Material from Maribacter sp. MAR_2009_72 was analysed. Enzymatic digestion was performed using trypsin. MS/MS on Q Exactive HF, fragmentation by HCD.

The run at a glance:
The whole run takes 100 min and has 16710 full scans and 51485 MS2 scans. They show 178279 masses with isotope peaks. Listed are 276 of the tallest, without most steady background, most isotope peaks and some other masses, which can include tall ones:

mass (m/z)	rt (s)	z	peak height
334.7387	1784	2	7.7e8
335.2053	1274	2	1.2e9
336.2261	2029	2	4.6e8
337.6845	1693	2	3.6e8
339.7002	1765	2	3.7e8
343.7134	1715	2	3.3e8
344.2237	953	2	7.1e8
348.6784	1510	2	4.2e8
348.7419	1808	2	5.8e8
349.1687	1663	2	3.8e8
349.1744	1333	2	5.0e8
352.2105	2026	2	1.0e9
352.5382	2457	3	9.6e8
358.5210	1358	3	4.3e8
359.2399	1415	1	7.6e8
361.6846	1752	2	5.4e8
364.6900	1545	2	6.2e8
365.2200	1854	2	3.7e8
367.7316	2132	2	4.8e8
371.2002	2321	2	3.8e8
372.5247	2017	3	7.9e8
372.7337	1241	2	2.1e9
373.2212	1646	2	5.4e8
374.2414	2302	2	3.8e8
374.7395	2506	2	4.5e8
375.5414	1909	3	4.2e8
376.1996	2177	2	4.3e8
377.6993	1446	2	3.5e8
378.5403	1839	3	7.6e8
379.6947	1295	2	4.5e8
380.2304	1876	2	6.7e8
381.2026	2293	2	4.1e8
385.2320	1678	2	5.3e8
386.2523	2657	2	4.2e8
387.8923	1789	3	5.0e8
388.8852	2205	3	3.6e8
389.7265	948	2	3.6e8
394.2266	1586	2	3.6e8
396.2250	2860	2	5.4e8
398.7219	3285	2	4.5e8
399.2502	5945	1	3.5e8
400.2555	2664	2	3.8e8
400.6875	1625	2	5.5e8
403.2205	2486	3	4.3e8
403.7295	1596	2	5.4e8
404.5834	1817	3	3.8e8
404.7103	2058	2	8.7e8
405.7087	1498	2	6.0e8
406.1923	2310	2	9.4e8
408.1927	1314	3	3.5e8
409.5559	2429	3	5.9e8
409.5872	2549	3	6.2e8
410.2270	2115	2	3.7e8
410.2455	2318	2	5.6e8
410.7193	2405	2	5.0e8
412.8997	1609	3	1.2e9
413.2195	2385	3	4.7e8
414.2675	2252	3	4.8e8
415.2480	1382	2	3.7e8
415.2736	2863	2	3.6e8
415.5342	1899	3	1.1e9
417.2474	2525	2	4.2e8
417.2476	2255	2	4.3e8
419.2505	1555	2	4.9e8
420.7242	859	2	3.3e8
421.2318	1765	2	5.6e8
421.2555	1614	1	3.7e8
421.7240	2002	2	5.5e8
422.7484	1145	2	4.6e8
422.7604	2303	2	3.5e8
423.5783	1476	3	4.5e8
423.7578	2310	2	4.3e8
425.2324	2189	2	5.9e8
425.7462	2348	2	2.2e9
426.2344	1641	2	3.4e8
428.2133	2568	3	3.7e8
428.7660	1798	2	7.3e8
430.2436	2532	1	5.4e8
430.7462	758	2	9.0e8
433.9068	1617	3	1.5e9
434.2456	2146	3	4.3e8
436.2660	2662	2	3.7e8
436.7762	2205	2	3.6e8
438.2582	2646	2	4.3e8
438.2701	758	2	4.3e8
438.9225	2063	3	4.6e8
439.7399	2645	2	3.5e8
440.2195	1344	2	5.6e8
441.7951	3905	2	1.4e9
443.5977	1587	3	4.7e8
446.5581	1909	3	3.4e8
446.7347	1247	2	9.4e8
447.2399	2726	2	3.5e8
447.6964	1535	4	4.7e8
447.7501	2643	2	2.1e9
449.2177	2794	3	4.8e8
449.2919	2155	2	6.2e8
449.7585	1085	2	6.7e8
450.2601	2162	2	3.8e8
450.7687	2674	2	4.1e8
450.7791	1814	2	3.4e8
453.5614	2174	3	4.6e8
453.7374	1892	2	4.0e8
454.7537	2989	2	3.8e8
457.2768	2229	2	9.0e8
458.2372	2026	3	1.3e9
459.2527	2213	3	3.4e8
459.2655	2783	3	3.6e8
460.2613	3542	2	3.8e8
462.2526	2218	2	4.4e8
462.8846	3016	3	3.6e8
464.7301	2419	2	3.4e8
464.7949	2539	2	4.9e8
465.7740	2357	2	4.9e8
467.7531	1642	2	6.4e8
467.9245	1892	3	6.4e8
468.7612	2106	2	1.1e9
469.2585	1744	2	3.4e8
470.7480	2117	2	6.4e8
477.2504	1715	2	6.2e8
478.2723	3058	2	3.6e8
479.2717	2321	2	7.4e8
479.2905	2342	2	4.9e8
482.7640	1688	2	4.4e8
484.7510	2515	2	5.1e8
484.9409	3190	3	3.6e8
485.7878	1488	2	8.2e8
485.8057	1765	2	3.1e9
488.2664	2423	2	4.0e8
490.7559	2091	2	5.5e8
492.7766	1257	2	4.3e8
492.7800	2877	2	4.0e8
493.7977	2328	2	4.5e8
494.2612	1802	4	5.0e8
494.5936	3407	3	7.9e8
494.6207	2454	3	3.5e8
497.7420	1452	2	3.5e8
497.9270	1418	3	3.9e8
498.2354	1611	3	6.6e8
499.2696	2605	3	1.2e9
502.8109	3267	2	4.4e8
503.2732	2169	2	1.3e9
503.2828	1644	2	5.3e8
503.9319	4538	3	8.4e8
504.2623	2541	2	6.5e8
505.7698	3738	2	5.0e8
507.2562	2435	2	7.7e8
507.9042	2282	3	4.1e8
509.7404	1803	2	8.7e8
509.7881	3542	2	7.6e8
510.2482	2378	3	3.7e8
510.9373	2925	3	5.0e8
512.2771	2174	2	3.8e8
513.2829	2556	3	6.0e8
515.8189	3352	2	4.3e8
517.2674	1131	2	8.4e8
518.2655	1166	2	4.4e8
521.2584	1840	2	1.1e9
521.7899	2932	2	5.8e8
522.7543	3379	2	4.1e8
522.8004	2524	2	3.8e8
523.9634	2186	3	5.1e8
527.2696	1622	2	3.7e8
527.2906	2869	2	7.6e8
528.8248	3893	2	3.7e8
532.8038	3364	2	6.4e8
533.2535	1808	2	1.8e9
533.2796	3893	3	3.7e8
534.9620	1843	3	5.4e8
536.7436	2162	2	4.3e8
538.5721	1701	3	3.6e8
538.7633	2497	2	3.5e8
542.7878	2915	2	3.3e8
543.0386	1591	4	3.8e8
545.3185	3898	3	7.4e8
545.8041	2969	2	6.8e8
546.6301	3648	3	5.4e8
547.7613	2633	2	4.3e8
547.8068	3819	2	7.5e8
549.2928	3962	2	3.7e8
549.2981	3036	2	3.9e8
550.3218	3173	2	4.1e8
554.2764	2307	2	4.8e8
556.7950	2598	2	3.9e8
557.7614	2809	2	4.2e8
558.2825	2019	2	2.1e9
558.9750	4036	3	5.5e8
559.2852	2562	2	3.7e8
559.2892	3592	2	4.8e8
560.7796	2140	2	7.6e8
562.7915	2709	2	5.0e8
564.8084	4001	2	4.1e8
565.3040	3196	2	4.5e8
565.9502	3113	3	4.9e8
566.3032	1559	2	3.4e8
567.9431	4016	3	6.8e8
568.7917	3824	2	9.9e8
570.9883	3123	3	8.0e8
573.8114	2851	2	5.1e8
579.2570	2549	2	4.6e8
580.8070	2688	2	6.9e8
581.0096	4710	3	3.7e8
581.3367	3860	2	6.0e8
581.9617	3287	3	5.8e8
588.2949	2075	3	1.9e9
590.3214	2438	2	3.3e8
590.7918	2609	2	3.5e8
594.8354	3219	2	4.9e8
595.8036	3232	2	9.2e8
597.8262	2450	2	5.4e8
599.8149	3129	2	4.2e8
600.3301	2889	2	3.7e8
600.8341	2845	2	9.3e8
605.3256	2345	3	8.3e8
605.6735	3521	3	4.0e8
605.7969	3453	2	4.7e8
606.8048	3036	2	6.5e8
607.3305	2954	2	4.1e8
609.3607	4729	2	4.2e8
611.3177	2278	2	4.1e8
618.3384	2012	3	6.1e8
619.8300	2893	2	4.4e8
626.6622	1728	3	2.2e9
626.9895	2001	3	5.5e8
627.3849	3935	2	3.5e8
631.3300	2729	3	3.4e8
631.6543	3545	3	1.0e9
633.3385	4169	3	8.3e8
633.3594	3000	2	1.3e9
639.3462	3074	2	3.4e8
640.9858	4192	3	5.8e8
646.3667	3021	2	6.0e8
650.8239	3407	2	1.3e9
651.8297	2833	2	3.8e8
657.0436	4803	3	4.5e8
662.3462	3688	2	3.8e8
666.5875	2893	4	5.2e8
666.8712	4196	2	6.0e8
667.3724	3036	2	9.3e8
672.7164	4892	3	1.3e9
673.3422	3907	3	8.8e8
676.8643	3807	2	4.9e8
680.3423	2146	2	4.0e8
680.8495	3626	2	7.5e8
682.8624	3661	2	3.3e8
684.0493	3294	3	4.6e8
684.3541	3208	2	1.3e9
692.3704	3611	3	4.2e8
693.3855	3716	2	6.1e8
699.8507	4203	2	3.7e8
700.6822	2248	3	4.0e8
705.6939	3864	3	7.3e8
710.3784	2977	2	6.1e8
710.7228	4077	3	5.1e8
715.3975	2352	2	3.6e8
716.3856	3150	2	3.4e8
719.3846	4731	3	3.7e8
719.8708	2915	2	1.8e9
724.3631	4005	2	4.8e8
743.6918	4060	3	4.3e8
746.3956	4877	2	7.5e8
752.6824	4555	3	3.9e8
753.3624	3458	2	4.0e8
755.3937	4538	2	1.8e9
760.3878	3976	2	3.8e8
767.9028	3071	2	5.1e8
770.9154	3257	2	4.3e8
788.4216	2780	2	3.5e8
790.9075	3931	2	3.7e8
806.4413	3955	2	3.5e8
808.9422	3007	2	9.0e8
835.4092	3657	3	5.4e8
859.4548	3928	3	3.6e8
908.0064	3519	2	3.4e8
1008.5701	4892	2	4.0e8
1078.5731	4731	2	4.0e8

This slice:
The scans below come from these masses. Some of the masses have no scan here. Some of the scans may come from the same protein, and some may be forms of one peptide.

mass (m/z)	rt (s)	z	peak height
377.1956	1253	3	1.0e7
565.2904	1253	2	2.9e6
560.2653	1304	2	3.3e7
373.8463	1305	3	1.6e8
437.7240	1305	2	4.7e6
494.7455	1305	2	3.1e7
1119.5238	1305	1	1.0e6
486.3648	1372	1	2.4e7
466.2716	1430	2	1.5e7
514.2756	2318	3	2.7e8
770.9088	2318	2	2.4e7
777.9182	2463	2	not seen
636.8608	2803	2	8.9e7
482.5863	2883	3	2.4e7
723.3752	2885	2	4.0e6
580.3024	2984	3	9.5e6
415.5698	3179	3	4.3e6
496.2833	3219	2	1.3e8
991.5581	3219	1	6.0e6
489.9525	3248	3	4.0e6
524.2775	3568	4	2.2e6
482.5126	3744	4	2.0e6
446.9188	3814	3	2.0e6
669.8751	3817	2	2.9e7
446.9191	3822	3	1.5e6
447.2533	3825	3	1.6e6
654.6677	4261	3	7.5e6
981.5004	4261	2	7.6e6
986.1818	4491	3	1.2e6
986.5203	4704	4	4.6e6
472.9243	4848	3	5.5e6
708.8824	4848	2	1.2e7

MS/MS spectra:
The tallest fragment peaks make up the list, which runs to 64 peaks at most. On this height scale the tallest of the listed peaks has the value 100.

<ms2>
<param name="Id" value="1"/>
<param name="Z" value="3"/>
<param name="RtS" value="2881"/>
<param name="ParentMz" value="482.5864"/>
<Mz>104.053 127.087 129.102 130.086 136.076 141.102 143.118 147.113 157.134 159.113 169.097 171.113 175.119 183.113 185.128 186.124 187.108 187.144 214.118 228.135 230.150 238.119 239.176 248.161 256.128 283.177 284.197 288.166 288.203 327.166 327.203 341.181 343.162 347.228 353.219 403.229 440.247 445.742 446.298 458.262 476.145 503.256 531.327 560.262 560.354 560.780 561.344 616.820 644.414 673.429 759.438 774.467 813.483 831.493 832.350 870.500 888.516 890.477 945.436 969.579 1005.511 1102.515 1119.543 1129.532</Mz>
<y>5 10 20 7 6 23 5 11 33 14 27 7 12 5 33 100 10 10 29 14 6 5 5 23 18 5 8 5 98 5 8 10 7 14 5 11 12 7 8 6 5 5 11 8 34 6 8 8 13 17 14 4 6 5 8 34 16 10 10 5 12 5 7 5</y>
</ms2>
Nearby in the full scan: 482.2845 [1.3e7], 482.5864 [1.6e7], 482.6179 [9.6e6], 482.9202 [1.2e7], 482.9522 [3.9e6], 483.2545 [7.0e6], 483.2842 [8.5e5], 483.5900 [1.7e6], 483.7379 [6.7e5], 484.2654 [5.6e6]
Annotation: a2 at 186.124, y2 at 288.203, b2 at 214.118, y6 at 759.438, y5 at 644.414, y8 at 1005.511, y1 at 175.119, y3 at 403.229, y4 at 531.327, y7 at 890.477, b3 at 327.203, y10++ at 616.820, y9 at 1119.543, y7++ at 445.742, int(IND) at 343.162, y8++ at 503.256, int(NDMD) at 476.145, immonium M at 104.053, y9-NH3 at 1102.515
Assignment: NVINDMDIKDIR [firm]

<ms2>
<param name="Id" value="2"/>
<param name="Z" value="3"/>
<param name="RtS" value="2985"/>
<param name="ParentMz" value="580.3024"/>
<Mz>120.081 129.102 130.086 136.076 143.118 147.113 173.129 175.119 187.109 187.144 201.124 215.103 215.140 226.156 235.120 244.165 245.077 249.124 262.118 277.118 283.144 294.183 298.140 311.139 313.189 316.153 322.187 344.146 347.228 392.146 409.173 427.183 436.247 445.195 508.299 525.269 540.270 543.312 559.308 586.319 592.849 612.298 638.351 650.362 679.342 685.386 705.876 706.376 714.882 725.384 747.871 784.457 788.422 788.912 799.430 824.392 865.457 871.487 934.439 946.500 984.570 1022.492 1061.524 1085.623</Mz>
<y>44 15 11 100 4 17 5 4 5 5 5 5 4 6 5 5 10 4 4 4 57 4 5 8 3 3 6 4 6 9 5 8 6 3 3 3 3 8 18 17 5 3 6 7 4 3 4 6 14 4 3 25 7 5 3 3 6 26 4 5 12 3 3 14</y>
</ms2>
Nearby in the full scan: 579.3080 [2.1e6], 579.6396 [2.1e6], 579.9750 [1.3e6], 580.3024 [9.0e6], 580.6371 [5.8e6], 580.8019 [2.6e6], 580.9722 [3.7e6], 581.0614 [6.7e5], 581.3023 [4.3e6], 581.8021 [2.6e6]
Annotation: immonium Y at 136.076, a2 at 283.144, immonium F at 120.081, y8 at 871.487, y7 at 784.457, y5 at 559.308, y1 at 147.113, y1-H2O at 129.102, y10 at 1085.623, y13++ at 714.882, y9 at 984.570, y1-NH3 at 130.086, int(ED) at 245.077, int(FED) at 392.146, b2 at 311.139, y10++ at 543.312, y14++ at 788.422, y12++ at 650.362, y13-NH3++ at 706.376, y3 at 347.228, int(PK) at 226.156, int(PKPDSI) at 638.351, y8++ at 436.247, int(TL-CO) at 187.144, int(DVT-H2O) at 298.140, int(DV-CO) at 187.109, int(DV) at 215.103, int(VT-CO) at 173.129, y11++ at 592.849, int(VT) at 201.124, int(FE) at 277.118, int(FE-CO) at 249.124, int(EDV) at 344.146, y13-H2O++ at 705.876, int(TL) at 215.140, int(DVT) at 316.153, int(EDVT) at 445.195, int(PKPDS) at 525.269, int(SPK) at 313.189
Assignment: YFEDVTLSPKPDSIK [firm]

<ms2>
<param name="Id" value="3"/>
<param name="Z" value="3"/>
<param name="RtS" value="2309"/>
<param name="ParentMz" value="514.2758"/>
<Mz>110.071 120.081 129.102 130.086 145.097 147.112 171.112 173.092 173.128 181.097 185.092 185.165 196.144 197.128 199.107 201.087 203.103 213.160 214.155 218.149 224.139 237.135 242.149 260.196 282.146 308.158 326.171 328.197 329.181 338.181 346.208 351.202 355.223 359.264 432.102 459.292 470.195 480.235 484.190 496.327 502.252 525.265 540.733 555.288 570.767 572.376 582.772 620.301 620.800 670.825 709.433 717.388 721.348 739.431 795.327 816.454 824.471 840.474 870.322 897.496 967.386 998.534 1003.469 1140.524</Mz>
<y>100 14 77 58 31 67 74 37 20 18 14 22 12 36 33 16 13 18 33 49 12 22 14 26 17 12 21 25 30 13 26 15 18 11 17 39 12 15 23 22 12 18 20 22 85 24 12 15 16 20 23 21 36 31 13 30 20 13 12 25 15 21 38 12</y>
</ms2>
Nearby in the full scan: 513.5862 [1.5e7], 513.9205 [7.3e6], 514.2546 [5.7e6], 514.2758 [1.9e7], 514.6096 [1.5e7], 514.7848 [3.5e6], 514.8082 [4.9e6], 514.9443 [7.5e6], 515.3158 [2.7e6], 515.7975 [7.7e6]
Annotation: immonium H at 110.071, y1-H2O at 129.102, y1 at 147.112, y1-NH3 at 130.086, a2 at 214.155, y6 at 739.431, y2 at 260.196, y8 at 897.496, y10-H2O++ at 555.288, y4 at 496.327, b3-NH3 at 326.171, y9 at 998.534, b5-H2O at 525.265, int(GWHV) at 480.235, b2 at 242.149, y7 at 840.474, b2-H2O at 224.139, b11-H2O++ at 582.772, y3 at 359.264
Assignment: QLTAETGTGWHVIK [firm]
Protein: Succinate--CoA ligase [ADP-forming] subunit beta (sucC, A0A1H4PDT6, Maribacter dokdonensis)

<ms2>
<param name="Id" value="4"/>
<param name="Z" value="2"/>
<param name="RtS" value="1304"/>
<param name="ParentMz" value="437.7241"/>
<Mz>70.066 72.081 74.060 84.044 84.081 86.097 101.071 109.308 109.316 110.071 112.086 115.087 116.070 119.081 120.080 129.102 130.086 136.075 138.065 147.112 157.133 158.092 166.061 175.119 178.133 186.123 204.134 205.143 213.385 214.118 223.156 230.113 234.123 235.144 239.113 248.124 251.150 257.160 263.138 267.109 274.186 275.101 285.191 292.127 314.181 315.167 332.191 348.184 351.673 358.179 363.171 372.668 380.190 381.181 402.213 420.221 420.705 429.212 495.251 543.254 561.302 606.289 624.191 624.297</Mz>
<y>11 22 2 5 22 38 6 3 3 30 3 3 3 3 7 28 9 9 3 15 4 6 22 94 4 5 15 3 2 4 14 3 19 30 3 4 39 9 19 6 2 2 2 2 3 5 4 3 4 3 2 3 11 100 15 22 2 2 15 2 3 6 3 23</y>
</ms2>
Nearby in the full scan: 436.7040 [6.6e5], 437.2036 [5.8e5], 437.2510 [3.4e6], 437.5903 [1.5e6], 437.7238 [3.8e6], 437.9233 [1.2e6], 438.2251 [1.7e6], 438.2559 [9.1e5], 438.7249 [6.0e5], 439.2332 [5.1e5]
Annotation: y6++ at 381.181, b2 at 251.150, immonium L/I at 86.097, immonium H at 110.071, y1-H2O at 129.102, y5 at 624.297, immonium K-NH3 at 84.081, y2 at 204.134, y4 at 495.251, y1 at 147.112, a2 at 223.156, b3 at 380.190, y1-NH3 at 130.086, immonium Y at 136.075, immonium Q at 101.071, int(HE) at 267.109, y5-H2O at 606.289, immonium E-H2O at 84.044, y2-H2O at 186.123, y3-NH3 at 315.167, y3 at 332.191, y6-NH3++ at 372.668, int(HE-CO) at 239.113, y3-H2O at 314.181, int(YQ) at 292.127, b4 at 543.254, precursor-NH3++ at 429.212
Assignment: LHEYQGK [firm]
Protein: Succinate--CoA ligase [ADP-forming] subunit beta (sucC, A0A1H4PDT6, Maribacter dokdonensis)

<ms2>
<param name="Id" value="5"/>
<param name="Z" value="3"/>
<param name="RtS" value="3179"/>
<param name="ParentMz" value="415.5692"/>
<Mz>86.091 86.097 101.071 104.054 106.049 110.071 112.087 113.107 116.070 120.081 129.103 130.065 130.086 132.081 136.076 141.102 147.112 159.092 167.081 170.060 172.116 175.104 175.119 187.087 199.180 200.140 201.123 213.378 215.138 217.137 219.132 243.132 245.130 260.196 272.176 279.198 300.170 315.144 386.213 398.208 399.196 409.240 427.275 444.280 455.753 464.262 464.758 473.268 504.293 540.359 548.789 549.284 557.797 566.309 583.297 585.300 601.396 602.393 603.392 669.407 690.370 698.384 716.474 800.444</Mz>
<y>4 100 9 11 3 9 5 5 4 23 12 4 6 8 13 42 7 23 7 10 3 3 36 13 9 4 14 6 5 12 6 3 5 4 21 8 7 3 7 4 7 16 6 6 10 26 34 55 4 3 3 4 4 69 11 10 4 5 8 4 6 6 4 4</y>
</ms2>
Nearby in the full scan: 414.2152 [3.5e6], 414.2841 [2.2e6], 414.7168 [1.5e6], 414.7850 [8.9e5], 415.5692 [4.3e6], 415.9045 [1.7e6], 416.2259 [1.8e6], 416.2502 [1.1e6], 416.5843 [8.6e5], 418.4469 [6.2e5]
Annotation: immonium L/I at 86.097, y8++ at 566.309, y7++ at 473.268, y1 at 175.119, y7-NH3++ at 464.758, y7-H2O++ at 464.262, immonium W at 159.092, a2 at 272.176, y6++ at 409.240, immonium M at 104.054, immonium Q at 101.071, y4++ at 279.198, b2 at 300.170, y3-NH3 at 427.275, immonium R-NH3 at 112.087, int(EL-CO) at 215.138, y6-NH3 at 800.444, y5-NH3 at 669.407, y8-NH3++ at 557.797, int(WQ) at 315.144, y4-NH3 at 540.359, int(EL) at 243.132
Assignment: LWQMELLRR [firm]
Protein: Penicillin amidase (SAMN05192545_1782, A0ABY0UGK4, Maribacter dokdonensis)

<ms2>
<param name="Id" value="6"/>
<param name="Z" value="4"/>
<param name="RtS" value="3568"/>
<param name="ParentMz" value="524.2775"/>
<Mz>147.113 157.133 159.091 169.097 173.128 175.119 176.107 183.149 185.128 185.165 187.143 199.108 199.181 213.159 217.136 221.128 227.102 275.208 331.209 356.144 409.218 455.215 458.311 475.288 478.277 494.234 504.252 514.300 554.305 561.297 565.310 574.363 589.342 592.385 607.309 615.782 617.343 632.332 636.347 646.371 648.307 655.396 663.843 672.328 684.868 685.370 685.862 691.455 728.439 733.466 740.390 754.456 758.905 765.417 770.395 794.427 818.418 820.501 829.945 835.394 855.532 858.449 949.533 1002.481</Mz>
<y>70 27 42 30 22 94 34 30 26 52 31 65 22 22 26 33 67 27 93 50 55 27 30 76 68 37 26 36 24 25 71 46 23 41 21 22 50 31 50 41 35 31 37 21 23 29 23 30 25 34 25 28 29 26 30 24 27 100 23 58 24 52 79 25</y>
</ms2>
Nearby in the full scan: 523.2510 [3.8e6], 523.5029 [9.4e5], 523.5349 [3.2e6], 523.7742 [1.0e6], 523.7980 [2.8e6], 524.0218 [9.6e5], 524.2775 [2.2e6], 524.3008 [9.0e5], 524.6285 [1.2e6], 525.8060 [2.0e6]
Annotation: y1 at 175.119, y3 at 331.209, y5 at 565.310, y4 at 478.277, y15-H2O++ at 858.449, y6 at 636.347, b10++ at 615.782, b11++ at 672.328
Assignment: MNLHEYQGKEILASFGVR picked at isotope +2 [good]
Protein: Succinate--CoA ligase [ADP-forming] subunit beta (sucC, A0A1H4PDT6, Maribacter dokdonensis)

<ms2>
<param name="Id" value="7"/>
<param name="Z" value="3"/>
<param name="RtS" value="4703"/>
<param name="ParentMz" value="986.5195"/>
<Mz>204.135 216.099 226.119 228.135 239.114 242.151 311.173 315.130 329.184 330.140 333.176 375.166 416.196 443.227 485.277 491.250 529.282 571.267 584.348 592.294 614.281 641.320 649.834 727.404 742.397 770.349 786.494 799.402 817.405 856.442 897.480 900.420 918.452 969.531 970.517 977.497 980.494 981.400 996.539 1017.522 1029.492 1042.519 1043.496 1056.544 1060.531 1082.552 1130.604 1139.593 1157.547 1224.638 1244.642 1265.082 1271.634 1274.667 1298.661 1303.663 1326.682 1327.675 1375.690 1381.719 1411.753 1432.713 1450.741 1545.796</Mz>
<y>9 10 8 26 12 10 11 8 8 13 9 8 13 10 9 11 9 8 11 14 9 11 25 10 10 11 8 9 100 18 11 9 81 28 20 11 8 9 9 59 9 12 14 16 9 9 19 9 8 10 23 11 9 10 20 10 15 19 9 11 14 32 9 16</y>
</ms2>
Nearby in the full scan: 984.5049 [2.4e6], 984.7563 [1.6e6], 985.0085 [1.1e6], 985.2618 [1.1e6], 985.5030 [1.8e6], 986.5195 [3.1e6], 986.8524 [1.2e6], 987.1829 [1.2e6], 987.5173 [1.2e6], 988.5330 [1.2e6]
Annotation: y8 at 817.405, y9 at 918.452, b2 at 228.135, y6 at 592.294, b5 at 584.348, b12 at 1381.719, y5 at 491.250, b24-H2O++ at 1303.663, b22-H2O++ at 1224.638, int(PQTSAE) at 614.281, b4 at 485.277, y3 at 333.176, y8-H2O at 799.402, y2 at 204.135, precursor-NH3+++ at 980.494
Assignment: NLKEVEEIANQIIGM(+15.99)NLITPQTSAEGK picked at isotope +1 [good]
Protein: Succinate--CoA ligase [ADP-forming] subunit beta (sucC, A0A1H4PDT6, Maribacter dokdonensis)

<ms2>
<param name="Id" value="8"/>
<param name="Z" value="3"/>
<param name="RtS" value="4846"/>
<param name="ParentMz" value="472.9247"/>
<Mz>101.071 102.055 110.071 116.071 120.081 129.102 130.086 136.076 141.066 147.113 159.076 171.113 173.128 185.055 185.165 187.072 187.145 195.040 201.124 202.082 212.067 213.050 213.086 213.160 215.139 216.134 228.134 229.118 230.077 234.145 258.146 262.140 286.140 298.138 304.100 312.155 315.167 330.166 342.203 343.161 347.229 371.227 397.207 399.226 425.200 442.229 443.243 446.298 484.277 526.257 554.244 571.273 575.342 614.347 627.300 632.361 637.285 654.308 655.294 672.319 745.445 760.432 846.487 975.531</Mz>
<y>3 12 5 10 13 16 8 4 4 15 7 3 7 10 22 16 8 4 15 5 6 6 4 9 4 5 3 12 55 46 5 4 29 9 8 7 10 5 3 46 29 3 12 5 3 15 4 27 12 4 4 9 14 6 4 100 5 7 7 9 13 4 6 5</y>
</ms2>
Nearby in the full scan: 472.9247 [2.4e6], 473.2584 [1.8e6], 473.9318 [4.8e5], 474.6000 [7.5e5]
Annotation: y6 at 632.361, b2 at 230.077, b3 at 343.161, y2 at 234.145, y3 at 347.229, int(GEV) at 286.140, y4 at 446.298, int(IV-CO) at 185.165, int(GE) at 187.072, y1-H2O at 129.102, int(LS) at 201.124, y1 at 147.113, b4 at 442.229, y5 at 575.342, y7 at 745.445, immonium E at 102.055, int(VE) at 229.118, a3 at 315.167, int(IV) at 213.160, b5 at 571.273, b6 at 672.319, y1-NH3 at 130.086, b6-H2O at 654.308, int(VET-H2O) at 312.155, b6-NH3 at 655.294, int(LS-CO) at 173.128, int(GE-CO) at 159.076, y8 at 846.487, b2-H2O at 212.067, b2-NH3 at 213.050, y6-H2O at 614.347, int(VET) at 330.166, y2-H2O at 216.134, int(LGEV) at 399.226, a2 at 202.082, y9 at 975.531, y4-NH3++ at 215.139, b5-NH3 at 554.244, int(LG) at 171.113, int(NI) at 228.134, b4-NH3 at 425.200, int(IVE) at 342.203
Assignment: DNIVETLGEVLSK [firm]

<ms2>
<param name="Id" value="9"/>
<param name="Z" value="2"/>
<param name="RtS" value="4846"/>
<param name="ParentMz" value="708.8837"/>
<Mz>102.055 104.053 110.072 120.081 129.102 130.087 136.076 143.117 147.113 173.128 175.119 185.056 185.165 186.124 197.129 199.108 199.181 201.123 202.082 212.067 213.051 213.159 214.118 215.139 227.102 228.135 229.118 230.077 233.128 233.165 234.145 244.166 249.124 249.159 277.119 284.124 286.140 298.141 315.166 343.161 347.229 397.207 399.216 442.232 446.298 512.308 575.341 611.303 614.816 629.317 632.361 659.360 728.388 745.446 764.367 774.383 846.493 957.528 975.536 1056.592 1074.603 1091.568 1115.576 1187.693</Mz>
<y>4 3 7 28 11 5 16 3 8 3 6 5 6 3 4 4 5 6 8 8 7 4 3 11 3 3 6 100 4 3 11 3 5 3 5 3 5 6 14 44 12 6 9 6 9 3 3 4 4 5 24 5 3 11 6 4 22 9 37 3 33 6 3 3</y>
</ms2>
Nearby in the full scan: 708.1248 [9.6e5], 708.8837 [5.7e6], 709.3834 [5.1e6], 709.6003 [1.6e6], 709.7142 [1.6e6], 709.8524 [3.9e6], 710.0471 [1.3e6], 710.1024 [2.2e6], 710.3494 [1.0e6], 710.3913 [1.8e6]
Same neutral mass as scan 8, in a different charge state and at about the same time. Recurring here: scan 8's y2, y3, y4, y5, y6, y7, y8 and y9.
Annotation: b2 at 230.077, b3 at 343.161, y9 at 975.536, y10 at 1074.603, y6 at 632.361, y8 at 846.493, a3 at 315.166, y3 at 347.229, y1-H2O at 129.102, y2 at 234.145, int(TL) at 215.139, y7 at 745.446, y9-H2O at 957.528, y4 at 446.298, y1 at 147.113, a2 at 202.082, b2-H2O at 212.067, b2-NH3 at 213.051, b4 at 442.232, int(IV-CO) at 185.165, int(VE) at 229.118, int(LS) at 201.123, int(GEV) at 286.140, y1-NH3 at 130.087, int(TL-H2O) at 197.129, immonium E at 102.055, int(IV) at 213.159, y5 at 575.341, y11 at 1187.693, y10-H2O at 1056.592, int(NI) at 228.135, int(LS-CO) at 173.128
Assignment: DNIVETLGEVLSK [firm]

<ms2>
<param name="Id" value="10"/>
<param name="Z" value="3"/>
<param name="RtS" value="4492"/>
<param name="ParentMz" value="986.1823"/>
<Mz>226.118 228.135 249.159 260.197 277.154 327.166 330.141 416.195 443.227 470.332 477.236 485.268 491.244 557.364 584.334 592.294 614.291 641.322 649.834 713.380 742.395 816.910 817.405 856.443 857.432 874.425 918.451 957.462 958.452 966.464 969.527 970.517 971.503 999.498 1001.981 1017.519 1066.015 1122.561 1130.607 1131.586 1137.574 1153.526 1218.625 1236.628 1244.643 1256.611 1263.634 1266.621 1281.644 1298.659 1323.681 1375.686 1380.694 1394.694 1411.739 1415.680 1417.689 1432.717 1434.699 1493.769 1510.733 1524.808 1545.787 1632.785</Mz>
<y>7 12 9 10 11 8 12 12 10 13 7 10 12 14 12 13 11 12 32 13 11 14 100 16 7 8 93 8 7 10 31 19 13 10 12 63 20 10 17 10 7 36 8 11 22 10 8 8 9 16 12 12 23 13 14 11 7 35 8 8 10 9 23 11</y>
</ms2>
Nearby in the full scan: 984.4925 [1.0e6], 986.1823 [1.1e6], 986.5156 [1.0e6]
Annotation: y8 at 817.405, y9 at 918.451, y6 at 592.294, b6 at 713.380, b2 at 228.135, b5 at 584.334, y5 at 491.244, y23++ at 1236.628, b4 at 485.268, y21++ at 1122.561, int(TPQ) at 327.166
Assignment: NLKEVEEIANQIIGM(+15.99)NLITPQTSAEGK [good]
Protein: Succinate--CoA ligase [ADP-forming] subunit beta (sucC, A0A1H4PDT6, Maribacter dokdonensis)

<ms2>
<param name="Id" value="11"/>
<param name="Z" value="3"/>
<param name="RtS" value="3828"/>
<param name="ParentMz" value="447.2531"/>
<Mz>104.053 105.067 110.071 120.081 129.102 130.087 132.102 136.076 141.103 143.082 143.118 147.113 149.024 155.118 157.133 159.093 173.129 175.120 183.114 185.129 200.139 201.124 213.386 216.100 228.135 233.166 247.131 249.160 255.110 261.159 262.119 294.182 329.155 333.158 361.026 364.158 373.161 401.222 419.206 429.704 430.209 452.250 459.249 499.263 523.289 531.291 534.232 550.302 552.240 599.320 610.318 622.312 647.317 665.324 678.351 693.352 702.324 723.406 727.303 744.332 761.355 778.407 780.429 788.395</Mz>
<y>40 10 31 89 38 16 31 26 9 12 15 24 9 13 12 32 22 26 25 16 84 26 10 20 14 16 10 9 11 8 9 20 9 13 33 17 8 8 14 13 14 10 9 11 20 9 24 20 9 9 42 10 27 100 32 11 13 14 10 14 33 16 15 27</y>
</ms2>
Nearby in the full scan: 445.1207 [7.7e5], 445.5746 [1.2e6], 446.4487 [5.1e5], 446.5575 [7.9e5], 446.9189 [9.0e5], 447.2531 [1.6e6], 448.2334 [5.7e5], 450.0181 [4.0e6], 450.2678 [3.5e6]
Annotation: immonium F at 120.081, y6 at 610.318, y1-H2O at 129.102, y3++ at 183.114, y1 at 147.113, y5 at 523.289, y2 at 294.182, y1-NH3 at 130.087, b2 at 185.129, y8 at 780.429, y7 at 723.406, int(AFN) at 333.158, a2 at 157.133, b6-NH3 at 599.320
Assignment: IAFNLGLSGTAFK picked at isotope +1 [firm]
Protein: Succinate--CoA ligase [ADP-forming] subunit beta (sucC, A0A1H4PDT6, Maribacter dokdonensis)

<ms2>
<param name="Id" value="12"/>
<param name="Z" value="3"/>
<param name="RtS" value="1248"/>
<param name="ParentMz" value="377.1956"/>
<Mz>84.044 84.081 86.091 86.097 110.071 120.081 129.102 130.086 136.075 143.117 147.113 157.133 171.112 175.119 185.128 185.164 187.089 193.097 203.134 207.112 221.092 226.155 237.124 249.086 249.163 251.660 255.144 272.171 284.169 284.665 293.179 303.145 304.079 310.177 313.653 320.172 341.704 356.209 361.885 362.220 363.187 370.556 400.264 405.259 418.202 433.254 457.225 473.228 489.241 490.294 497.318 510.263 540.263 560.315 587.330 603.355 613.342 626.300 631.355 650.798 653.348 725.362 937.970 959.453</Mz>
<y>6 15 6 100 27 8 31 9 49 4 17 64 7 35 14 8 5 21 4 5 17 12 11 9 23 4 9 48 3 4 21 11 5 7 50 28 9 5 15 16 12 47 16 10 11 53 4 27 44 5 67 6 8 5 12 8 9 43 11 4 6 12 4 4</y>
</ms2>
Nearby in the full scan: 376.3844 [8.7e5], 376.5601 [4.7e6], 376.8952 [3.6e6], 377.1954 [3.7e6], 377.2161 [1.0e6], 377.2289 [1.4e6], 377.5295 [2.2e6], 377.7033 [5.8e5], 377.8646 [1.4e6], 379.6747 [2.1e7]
Annotation: immonium L/I at 86.097, a2 at 157.133, y5++ at 313.653, immonium Y at 136.075, y4 at 489.241, y5 at 626.300, y1 at 175.119, immonium H at 110.071, y8++ at 473.228, int(GY-CO) at 193.097, int(GY) at 221.092, b2 at 185.128, y6++ at 363.187, y6 at 725.362, y3 at 418.202, int(LG) at 171.112, immonium Q-NH3 at 84.044, int(LG-CO) at 143.117
Assignment: ALGYVHAQDR [firm]
Protein: a variant or close relative of Penicillin amidase (SAMN05192545_1782, A0ABY0UGK4, Maribacter dokdonensis)
Probable second peptide in the scan: YRIPTPKPR, charge 3, m/z 376.56; its peaks: y2 at 272.171, b2 at 320.172, y3 at 400.264, b3 at 433.254, y4 at 497.318, b5 at 631.355

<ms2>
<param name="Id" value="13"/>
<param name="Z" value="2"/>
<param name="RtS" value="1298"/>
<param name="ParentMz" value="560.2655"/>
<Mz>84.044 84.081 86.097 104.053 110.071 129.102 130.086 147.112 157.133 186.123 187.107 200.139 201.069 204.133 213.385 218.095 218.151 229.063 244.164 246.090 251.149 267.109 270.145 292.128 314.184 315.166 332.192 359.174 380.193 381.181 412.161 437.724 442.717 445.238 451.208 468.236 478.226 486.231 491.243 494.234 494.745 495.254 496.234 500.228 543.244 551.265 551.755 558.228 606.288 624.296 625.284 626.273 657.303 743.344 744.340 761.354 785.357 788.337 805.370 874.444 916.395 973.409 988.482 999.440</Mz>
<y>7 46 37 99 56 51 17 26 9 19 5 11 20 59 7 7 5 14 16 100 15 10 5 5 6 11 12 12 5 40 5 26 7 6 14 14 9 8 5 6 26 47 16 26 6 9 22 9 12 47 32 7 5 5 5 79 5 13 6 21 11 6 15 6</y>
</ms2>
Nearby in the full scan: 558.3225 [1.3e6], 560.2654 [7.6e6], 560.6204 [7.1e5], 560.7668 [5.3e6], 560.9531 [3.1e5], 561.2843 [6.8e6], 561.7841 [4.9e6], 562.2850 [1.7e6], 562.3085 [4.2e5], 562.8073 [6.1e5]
Compared with scan 4, this peptide measures about 245.08 Da heavier. The two peak together, so the shorter may have broken off the longer in the ion source. The peaks in common include scan 4's y1, y2, y3, y4, y5 and y6++. Moved by the same mass: that scan's b2 to 496.234 (b4 here), b4 to 788.337 (b6 here).
Annotation: b2 at 246.090, immonium M at 104.053, y6 at 761.354, y2 at 204.133, immonium H at 110.071, y1-H2O at 129.102, y4 at 495.254, y5 at 624.296, immonium K-NH3 at 84.081, y6++ at 381.181, immonium L/I at 86.097, y1 at 147.112, y8++ at 494.745, y7++ at 437.724, precursor-NH3++ at 551.755, y7 at 874.444, y2-H2O at 186.123, y1-NH3 at 130.086, b4 at 496.234, y8 at 988.482, int(LH) at 251.149, b2-NH3 at 229.063, a4 at 468.236, b6 at 788.337, y5-H2O at 606.288, b3 at 359.174, y3 at 332.192, y3-NH3 at 315.166, b7 at 916.395, int(HE) at 267.109, precursor-H2O++ at 551.265, int(HEYQ) at 558.228, b4-H2O at 478.226, y8-NH3++ at 486.231, a2 at 218.095, immonium E-H2O at 84.044, y3-H2O at 314.184, b8 at 973.409, int(NLHE) at 494.234, int(YQ) at 292.128, int(LHE) at 380.193, y2-NH3 at 187.107, y6-H2O at 743.344
Assignment: MNLHEYQGK [firm]
Protein: Succinate--CoA ligase [ADP-forming] subunit beta (sucC, A0A1H4PDT6, Maribacter dokdonensis)

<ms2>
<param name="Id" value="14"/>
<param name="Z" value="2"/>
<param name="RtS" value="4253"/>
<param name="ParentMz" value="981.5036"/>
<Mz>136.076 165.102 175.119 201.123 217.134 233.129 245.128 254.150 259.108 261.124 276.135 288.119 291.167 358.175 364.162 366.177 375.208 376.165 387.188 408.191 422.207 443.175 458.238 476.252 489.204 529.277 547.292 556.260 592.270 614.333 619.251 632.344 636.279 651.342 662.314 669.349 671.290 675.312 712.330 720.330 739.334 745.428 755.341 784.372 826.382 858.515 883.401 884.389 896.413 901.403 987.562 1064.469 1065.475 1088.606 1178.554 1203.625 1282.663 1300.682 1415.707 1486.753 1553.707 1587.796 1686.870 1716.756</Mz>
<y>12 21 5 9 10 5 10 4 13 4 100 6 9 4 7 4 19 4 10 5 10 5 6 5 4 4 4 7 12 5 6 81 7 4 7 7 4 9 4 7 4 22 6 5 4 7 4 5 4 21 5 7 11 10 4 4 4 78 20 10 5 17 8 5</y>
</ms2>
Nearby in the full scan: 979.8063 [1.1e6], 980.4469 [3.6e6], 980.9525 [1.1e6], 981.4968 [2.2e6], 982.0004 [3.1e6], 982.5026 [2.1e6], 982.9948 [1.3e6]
Annotation: b2 at 276.135, y6 at 632.344, y12 at 1300.682, y7 at 745.428, y13 at 1415.707, b3 at 375.208, y15 at 1587.796, b2-NH3 at 259.108, y10 at 1088.606, y14 at 1486.753, int(VTAD) at 387.188, y4 at 422.207, int(VT) at 201.123, y3 at 291.167, y16 at 1686.870, int(PDTEI) at 556.260, y8 at 858.515, int(PDTEIL) at 669.349, b6 at 662.314, int(TAD) at 288.119, b4-H2O at 458.238, y9 at 987.562, b4 at 476.252, int(PDTE) at 443.175, y6-H2O at 614.333, b5 at 547.292, y11 at 1203.625, y12-H2O at 1282.663, b3-NH3 at 358.175, b5-H2O at 529.277
Assignment: FQVTADPDTEILPLMGSK [good]

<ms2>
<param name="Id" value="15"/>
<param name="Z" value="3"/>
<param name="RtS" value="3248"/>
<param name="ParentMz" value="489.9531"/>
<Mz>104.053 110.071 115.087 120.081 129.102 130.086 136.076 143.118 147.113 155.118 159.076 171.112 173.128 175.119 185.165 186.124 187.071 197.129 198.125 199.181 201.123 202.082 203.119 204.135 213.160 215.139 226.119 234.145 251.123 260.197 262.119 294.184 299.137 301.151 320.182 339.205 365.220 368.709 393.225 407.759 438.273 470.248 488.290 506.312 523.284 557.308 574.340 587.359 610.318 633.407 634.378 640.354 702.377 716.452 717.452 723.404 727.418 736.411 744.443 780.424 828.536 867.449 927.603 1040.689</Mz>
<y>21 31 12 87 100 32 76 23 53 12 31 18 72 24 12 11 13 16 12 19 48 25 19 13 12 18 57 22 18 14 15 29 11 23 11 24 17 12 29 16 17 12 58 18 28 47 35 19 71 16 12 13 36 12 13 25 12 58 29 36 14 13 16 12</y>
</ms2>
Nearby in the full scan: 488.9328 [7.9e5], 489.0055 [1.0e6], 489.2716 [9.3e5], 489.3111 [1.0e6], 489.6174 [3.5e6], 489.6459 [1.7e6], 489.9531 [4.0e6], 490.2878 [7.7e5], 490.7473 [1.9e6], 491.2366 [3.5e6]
Annotation: y1-H2O at 129.102, immonium F at 120.081, y6 at 610.318, y1 at 147.113, b5-NH3 at 557.308, y8 at 780.424, b5 at 574.340, y1-NH3 at 130.086, b7 at 744.443, y2 at 294.184, y5 at 523.284, y7 at 723.404, y3 at 365.220, b7-NH3 at 727.418
Assignment: KIAFNLGLSGTAFK picked at isotope +1 [firm]
Protein: Succinate--CoA ligase [ADP-forming] subunit beta (sucC, A0A1H4PDT6, Maribacter dokdonensis)

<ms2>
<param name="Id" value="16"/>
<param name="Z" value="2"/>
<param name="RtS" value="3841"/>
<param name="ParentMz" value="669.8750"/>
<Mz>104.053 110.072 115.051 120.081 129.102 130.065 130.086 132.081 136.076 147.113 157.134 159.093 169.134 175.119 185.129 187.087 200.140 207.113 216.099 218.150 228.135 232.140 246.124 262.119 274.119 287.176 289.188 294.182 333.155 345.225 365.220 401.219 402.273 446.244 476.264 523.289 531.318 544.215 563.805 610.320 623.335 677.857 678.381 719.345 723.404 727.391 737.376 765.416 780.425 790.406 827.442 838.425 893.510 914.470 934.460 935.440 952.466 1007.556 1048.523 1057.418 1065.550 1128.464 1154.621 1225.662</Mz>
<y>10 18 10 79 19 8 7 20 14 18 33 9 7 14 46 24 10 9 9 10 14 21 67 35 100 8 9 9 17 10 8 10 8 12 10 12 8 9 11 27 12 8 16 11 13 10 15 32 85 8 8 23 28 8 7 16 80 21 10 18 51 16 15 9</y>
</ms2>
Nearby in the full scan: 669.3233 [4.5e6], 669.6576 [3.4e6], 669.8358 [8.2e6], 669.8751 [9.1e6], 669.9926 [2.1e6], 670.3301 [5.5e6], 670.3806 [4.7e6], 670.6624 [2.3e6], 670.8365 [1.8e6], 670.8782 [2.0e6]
Annotation: y8 at 780.425, immonium F at 120.081, b2 at 185.129, a2 at 157.134, y9 at 893.510, y6 at 610.320, y10 at 1007.556, y1-H2O at 129.102, y1 at 147.113, int(AFN) at 333.155, y11 at 1154.621, y7 at 723.404, y5 at 523.289, b4 at 446.244, y2 at 294.182, y12 at 1225.662, y3 at 365.220, y1-NH3 at 130.086
Assignment: IAFNLGLSGTAFK [firm]
Protein: Succinate--CoA ligase [ADP-forming] subunit beta (sucC, A0A1H4PDT6, Maribacter dokdonensis)
Probable second peptide in the scan: SWINTNFMIGR, charge 2, m/z 669.84; its peaks: y1 at 175.119, y2 at 232.140, b2 at 274.119, y3 at 345.225, y4 at 476.264, y5 at 623.335, y6 at 737.376, y7 at 838.425, y8 at 952.466, y9 at 1065.550

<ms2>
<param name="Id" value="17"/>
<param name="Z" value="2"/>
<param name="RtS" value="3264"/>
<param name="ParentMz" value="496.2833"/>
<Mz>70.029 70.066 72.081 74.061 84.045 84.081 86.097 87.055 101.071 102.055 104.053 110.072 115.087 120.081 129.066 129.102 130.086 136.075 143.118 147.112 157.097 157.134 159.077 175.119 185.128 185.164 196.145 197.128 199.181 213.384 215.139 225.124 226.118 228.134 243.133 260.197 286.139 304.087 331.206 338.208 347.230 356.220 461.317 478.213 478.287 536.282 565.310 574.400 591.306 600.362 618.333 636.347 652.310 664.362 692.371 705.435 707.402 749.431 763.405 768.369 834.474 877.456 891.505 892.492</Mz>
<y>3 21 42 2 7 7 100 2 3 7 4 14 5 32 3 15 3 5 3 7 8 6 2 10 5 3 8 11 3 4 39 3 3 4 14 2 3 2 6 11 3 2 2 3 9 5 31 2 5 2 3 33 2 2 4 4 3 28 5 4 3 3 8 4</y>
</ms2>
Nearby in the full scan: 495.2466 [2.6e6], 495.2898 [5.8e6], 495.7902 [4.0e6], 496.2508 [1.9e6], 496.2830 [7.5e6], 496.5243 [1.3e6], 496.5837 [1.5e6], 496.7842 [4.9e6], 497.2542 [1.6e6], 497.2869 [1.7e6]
Annotation: immonium L/I at 86.097, immonium V at 72.081, a2 at 215.139, y6 at 636.347, immonium F at 120.081, y5 at 565.310, y7 at 749.431, int(GV-CO) at 129.102, b2 at 243.133, b3-H2O at 338.208, y1 at 175.119, int(GV) at 157.097, immonium E-H2O at 84.045, a1 at 102.055, y3 at 331.206, int(LA-CO) at 157.134, int(LA) at 185.128, b2-H2O at 225.124, y6-H2O at 618.333, int(AS) at 159.077, b3 at 356.220
Assignment: EILASFGVR [firm]
Protein: Succinate--CoA ligase [ADP-forming] subunit beta (sucC, A0A1H4PDT6, Maribacter dokdonensis)

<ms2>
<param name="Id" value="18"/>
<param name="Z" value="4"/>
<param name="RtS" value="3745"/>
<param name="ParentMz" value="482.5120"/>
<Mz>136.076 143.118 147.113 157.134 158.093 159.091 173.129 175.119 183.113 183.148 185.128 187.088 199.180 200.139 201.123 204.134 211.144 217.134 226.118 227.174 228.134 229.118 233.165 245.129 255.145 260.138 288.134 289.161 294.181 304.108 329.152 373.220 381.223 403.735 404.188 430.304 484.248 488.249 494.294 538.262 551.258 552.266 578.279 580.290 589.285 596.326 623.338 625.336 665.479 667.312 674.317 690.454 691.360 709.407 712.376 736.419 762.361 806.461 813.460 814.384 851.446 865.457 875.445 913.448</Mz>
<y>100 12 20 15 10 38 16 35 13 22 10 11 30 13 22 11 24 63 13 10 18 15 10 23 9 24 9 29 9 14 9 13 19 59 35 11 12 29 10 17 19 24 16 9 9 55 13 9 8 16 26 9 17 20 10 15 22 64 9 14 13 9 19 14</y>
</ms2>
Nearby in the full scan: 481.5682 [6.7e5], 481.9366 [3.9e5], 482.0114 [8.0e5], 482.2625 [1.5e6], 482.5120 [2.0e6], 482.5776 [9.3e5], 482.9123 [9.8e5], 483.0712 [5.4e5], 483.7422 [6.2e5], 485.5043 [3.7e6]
Annotation: immonium Y at 136.076, y7 at 806.461, y7++ at 403.735, y5 at 596.326, y1 at 175.119, y2 at 289.161, b7 at 762.361, y6 at 709.407, b8 at 875.445, y1-NH3 at 158.093
Assignment: YGYHIAGIPFPLLGHNR picked at isotope +2 [good]
Protein: Penicillin amidase (SAMN05192545_1782, A0ABY0UGK4, Maribacter dokdonensis)

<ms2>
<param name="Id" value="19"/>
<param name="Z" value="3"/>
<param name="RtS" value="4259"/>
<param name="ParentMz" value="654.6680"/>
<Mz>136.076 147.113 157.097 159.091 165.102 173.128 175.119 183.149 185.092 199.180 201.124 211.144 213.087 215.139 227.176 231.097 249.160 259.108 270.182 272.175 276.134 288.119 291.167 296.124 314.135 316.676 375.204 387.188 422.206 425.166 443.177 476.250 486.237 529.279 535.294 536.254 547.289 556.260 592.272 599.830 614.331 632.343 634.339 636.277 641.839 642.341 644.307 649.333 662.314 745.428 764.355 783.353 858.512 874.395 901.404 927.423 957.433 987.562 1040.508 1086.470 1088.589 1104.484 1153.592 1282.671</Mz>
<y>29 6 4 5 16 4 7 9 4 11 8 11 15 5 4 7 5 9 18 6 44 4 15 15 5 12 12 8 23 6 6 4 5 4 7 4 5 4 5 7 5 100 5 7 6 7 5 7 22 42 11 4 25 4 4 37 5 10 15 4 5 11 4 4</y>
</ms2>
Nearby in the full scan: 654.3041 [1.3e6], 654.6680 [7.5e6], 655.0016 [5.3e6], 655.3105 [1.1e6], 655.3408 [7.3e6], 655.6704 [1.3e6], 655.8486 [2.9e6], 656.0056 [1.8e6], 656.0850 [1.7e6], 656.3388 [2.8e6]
The same neutral mass as scan 14, at another charge and at about the same time. The peaks in common include that scan's b5, b6, y3, y4, y6, y7, y8 and y9.
Annotation: y6 at 632.343, b2 at 276.134, y7 at 745.428, y8 at 858.512, y4 at 422.206, b6 at 662.314, int(DP) at 213.087, y3 at 291.167, int(PDT-H2O) at 296.124, y6++ at 316.676, b3 at 375.204, int(LP) at 211.144, int(IL-CO) at 199.180, b10 at 1104.484, y9 at 987.562, int(LP-CO) at 183.149, b2-NH3 at 259.108, int(VTAD) at 387.188, int(VT) at 201.124, int(TE) at 231.097, y12-H2O++ 13C at 642.341, y5 at 535.294, y12-H2O++ at 641.839, int(PDTE) at 443.177, y1 at 147.113, b5 at 547.289, b9-H2O at 957.433, int(PLMGS) at 486.237, b6-H2O at 644.307, y6-H2O at 614.331, int(PDT) at 314.135, int(TAD) at 288.119, int(DP-CO) at 185.092, int(PDTEI) at 556.260, b8 at 874.395, b10-H2O at 1086.470, int(VT-CO) at 173.128, int(IL) at 227.176, b5-H2O at 529.279, y12-H2O at 1282.671, b4 at 476.250
Assignment: FQVTADPDTEILPLMGSK [firm]

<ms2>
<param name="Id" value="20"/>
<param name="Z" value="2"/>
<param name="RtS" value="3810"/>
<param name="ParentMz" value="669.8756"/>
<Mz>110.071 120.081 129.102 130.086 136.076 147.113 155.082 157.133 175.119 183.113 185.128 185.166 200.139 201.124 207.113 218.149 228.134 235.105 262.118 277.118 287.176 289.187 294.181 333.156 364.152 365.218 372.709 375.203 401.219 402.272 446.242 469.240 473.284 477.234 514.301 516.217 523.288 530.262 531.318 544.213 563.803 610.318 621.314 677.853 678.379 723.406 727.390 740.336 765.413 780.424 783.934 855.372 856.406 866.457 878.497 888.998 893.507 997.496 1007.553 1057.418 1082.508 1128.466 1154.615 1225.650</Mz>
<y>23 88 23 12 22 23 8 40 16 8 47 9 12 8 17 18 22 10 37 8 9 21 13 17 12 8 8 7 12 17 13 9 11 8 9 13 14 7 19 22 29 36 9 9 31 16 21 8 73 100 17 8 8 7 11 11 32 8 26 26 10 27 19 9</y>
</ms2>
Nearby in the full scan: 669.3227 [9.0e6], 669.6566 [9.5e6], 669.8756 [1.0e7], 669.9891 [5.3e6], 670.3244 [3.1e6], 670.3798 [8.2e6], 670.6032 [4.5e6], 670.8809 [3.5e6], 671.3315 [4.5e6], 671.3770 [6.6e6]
The same precursor as scan 16. Shared peaks include that scan's y5, y6, y7, y8, y9, y10, y11 and y12.
Annotation: y8 at 780.424, immonium F at 120.081, b2 at 185.128, a2 at 157.133, y6 at 610.318, y9 at 893.507, y10 at 1007.553, y1-H2O at 129.102, y1 at 147.113, y11 at 1154.615, int(AFN) at 333.156, y7 at 723.406, y5 at 523.288, y2 at 294.181, b4 at 446.242, y1-NH3 at 130.086, y12 at 1225.650, y3 at 365.218, int(FNL) at 375.203
Assignment: IAFNLGLSGTAFK [firm]
Protein: Succinate--CoA ligase [ADP-forming] subunit beta (sucC, A0A1H4PDT6, Maribacter dokdonensis)
Probable second peptide in the scan: DGSFHPVDSDALSFELAAK, charge 3, m/z 669.32; its peaks: y2 at 218.149, y3 at 289.187, y4 at 402.272, b5 at 544.213, y6 at 678.379, b7 at 740.336, y7 at 765.413, y8 at 878.497, b10 at 1057.418, b11 at 1128.466

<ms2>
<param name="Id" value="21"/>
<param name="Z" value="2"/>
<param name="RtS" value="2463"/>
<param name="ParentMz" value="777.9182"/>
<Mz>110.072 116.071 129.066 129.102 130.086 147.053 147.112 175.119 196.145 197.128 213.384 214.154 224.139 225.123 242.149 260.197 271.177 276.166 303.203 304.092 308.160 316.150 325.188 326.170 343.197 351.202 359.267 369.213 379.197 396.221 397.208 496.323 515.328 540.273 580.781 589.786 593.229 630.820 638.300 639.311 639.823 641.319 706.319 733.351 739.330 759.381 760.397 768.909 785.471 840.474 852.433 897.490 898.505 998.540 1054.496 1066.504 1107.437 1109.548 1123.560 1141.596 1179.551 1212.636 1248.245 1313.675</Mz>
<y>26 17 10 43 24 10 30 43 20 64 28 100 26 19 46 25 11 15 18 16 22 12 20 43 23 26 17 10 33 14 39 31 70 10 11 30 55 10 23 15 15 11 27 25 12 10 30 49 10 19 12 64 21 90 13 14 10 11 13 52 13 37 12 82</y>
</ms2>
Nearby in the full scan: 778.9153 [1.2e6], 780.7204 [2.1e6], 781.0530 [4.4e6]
Against scan 3, this peptide measures about 14.02 Da heavier. The peaks in common include that scan's b2, y1, y2, y3, y4, y7, y8 and y9.
Annotation: a2 at 214.154, y9 at 998.540, y12 at 1313.675, y8 at 897.490, y10 at 1141.596, precursor-H2O++ at 768.909, b2 at 242.149, b3-NH3 at 326.170, y1-H2O at 129.102, b4-NH3 at 397.208, y11 at 1212.636, y4 at 496.323, b11-H2O++ at 589.786, y1 at 147.112, immonium H at 110.072, b2-H2O at 224.139, y2 at 260.197, y1-NH3 at 130.086, b3 at 343.197, b3-H2O at 325.188, y7 at 840.474, b2-NH3 at 225.123, y3 at 359.267, b12-H2O++ at 639.311, b4-H2O at 396.221, b11-NH3 at 1179.551, int(TAE(+14.02)) at 316.150, b6-NH3 at 641.319
Assignment: QLTAE(+14.02)TGTGWHVIK [good]
Protein: Succinate--CoA ligase [ADP-forming] subunit beta (sucC, A0A1H4PDT6, Maribacter dokdonensis)

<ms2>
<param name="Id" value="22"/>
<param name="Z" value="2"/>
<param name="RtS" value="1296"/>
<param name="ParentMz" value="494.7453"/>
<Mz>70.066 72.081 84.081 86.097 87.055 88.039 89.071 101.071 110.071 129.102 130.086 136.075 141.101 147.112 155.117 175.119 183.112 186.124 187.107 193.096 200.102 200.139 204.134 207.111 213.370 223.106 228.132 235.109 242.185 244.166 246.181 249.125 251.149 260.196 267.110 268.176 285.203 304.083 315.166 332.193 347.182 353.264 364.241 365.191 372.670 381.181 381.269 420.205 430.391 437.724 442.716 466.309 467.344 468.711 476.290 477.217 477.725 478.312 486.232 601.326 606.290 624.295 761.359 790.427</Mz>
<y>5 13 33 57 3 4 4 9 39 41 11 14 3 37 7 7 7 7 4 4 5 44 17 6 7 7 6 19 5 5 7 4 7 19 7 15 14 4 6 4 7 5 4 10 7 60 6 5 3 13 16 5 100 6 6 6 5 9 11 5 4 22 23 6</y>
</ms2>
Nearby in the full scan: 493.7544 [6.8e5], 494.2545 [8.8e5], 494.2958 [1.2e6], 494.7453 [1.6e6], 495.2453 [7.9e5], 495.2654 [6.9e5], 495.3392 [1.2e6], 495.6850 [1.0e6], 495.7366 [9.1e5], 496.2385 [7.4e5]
Relative to scan 4, this peptide measures about 114.04 Da heavier. The two peak together, so the shorter may have broken off the longer in the ion source. The peaks in common include that scan's y1, y2, y3, y5 and y6++. Shifted by that mass: scan 4's b2 to 365.191 (b3 here).
Annotation: y6++ at 381.181, immonium L/I at 86.097, a2 at 200.139, y1-H2O at 129.102, immonium H at 110.071, y1 at 147.112, immonium K-NH3 at 84.081, y6 at 761.359, y5 at 624.295, y2 at 204.134, immonium Y at 136.075, y7++ at 437.724, precursor-NH3++ at 486.232, y1-NH3 at 130.086, b3 at 365.191, immonium Q at 101.071, y2-H2O at 186.124, y6-NH3++ at 372.670, int(HE) at 267.110, int(LH) at 251.149, b3-H2O at 347.182, b2 at 228.132, y3-NH3 at 315.166, y5-H2O at 606.290, y3 at 332.193, y2-NH3 at 187.107, a1 at 87.055
Assignment: NLHEYQGK [firm]
Protein: Succinate--CoA ligase [ADP-forming] subunit beta (sucC, A0A1H4PDT6, Maribacter dokdonensis)

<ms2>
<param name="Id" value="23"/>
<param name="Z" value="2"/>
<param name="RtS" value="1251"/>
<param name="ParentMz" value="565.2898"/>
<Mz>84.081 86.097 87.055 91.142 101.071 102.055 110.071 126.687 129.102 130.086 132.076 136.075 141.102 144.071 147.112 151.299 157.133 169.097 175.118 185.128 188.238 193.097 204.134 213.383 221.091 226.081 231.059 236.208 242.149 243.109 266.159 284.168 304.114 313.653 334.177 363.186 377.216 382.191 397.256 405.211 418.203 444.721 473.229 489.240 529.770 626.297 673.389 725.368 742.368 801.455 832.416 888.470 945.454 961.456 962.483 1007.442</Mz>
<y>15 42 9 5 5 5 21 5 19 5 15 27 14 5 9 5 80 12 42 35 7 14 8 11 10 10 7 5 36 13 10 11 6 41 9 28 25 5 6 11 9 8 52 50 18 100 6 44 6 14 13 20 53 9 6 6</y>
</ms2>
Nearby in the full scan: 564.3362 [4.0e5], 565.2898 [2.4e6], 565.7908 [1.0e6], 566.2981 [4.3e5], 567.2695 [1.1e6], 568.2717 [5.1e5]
Same neutral mass as scan 12, at another charge and at about the same time. Recurring here: that scan's y1, y3, y4, y5, y5++, y6, y6++ and y8++.
Annotation: y5 at 626.297, a2 at 157.133, y8 at 945.454, y8++ at 473.229, y4 at 489.240, y6 at 725.368, immonium L/I at 86.097, y1 at 175.118, y5++ at 313.653, b3 at 242.149, b2 at 185.128, y6++ at 363.186, immonium Y at 136.075, a4 at 377.216, immonium H at 110.071, y9++ at 529.770, int(GY-CO) at 193.097, b4 at 405.211, int(GY) at 221.091, y3 at 418.203, int(LGY) at 334.177, y7++ at 444.721, immonium Q at 101.071
Assignment: ALGYVHAQDR [firm]
Protein: a variant or close relative of Penicillin amidase (SAMN05192545_1782, A0ABY0UGK4, Maribacter dokdonensis)

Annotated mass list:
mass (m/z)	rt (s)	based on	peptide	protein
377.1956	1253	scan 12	ALGYVHAQDR	a variant or close relative of Penicillin amidase (A0ABY0UGK4)
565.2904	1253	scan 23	ALGYVHAQDR	a variant or close relative of Penicillin amidase (A0ABY0UGK4)
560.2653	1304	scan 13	MNLHEYQGK	sucC
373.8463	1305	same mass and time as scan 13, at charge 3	MNLHEYQGK	sucC
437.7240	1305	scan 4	LHEYQGK	sucC
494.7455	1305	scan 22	NLHEYQGK	sucC
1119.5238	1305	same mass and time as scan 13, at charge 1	MNLHEYQGK	sucC
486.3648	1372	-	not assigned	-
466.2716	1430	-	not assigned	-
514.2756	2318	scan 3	QLTAETGTGWHVIK	sucC
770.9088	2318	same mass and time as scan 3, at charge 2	QLTAETGTGWHVIK	sucC
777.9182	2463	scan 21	QLTAE(+14.02)TGTGWHVIK	sucC
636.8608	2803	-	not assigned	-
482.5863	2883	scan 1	NVINDMDIKDIR	-
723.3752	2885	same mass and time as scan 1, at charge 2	NVINDMDIKDIR	-
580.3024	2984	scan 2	YFEDVTLSPKPDSIK	-
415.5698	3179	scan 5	LWQMELLRR	Penicillin amidase (A0ABY0UGK4)
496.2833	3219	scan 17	EILASFGVR	sucC
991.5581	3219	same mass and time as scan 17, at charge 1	EILASFGVR	sucC
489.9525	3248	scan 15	KIAFNLGLSGTAFK picked at isotope +1	sucC
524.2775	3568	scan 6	MNLHEYQGKEILASFGVR picked at isotope +2	sucC
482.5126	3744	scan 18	YGYHIAGIPFPLLGHNR picked at isotope +2	Penicillin amidase (A0ABY0UGK4)
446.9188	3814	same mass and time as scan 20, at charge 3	IAFNLGLSGTAFK	sucC
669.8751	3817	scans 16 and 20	IAFNLGLSGTAFK	sucC
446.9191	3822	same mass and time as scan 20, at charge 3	IAFNLGLSGTAFK	sucC
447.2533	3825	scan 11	IAFNLGLSGTAFK picked at isotope +1	sucC
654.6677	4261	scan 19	FQVTADPDTEILPLMGSK	-
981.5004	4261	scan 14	FQVTADPDTEILPLMGSK	-
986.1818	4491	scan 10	NLKEVEEIANQIIGM(+15.99)NLITPQTSAEGK	sucC
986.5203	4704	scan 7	NLKEVEEIANQIIGM(+15.99)NLITPQTSAEGK picked at isotope +1	sucC
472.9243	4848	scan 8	DNIVETLGEVLSK	-
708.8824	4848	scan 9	DNIVETLGEVLSK	-

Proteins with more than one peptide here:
- Scans 3, 4, 6, 7, 10, 11, 13, 15, 16, 17, 20, 21 and 22: 9 peptides of Succinate--CoA ligase [ADP-forming] subunit beta (sucC, A0A1H4PDT6, Maribacter dokdonensis). These scans cover residues 1-18, 37-50, 69-95 and 171-184 of its 397 residues.
- Scans 5, 12, 18 and 23: 3 peptides of Penicillin amidase (SAMN05192545_1782, A0ABY0UGK4, Maribacter dokdonensis) or of its close relatives.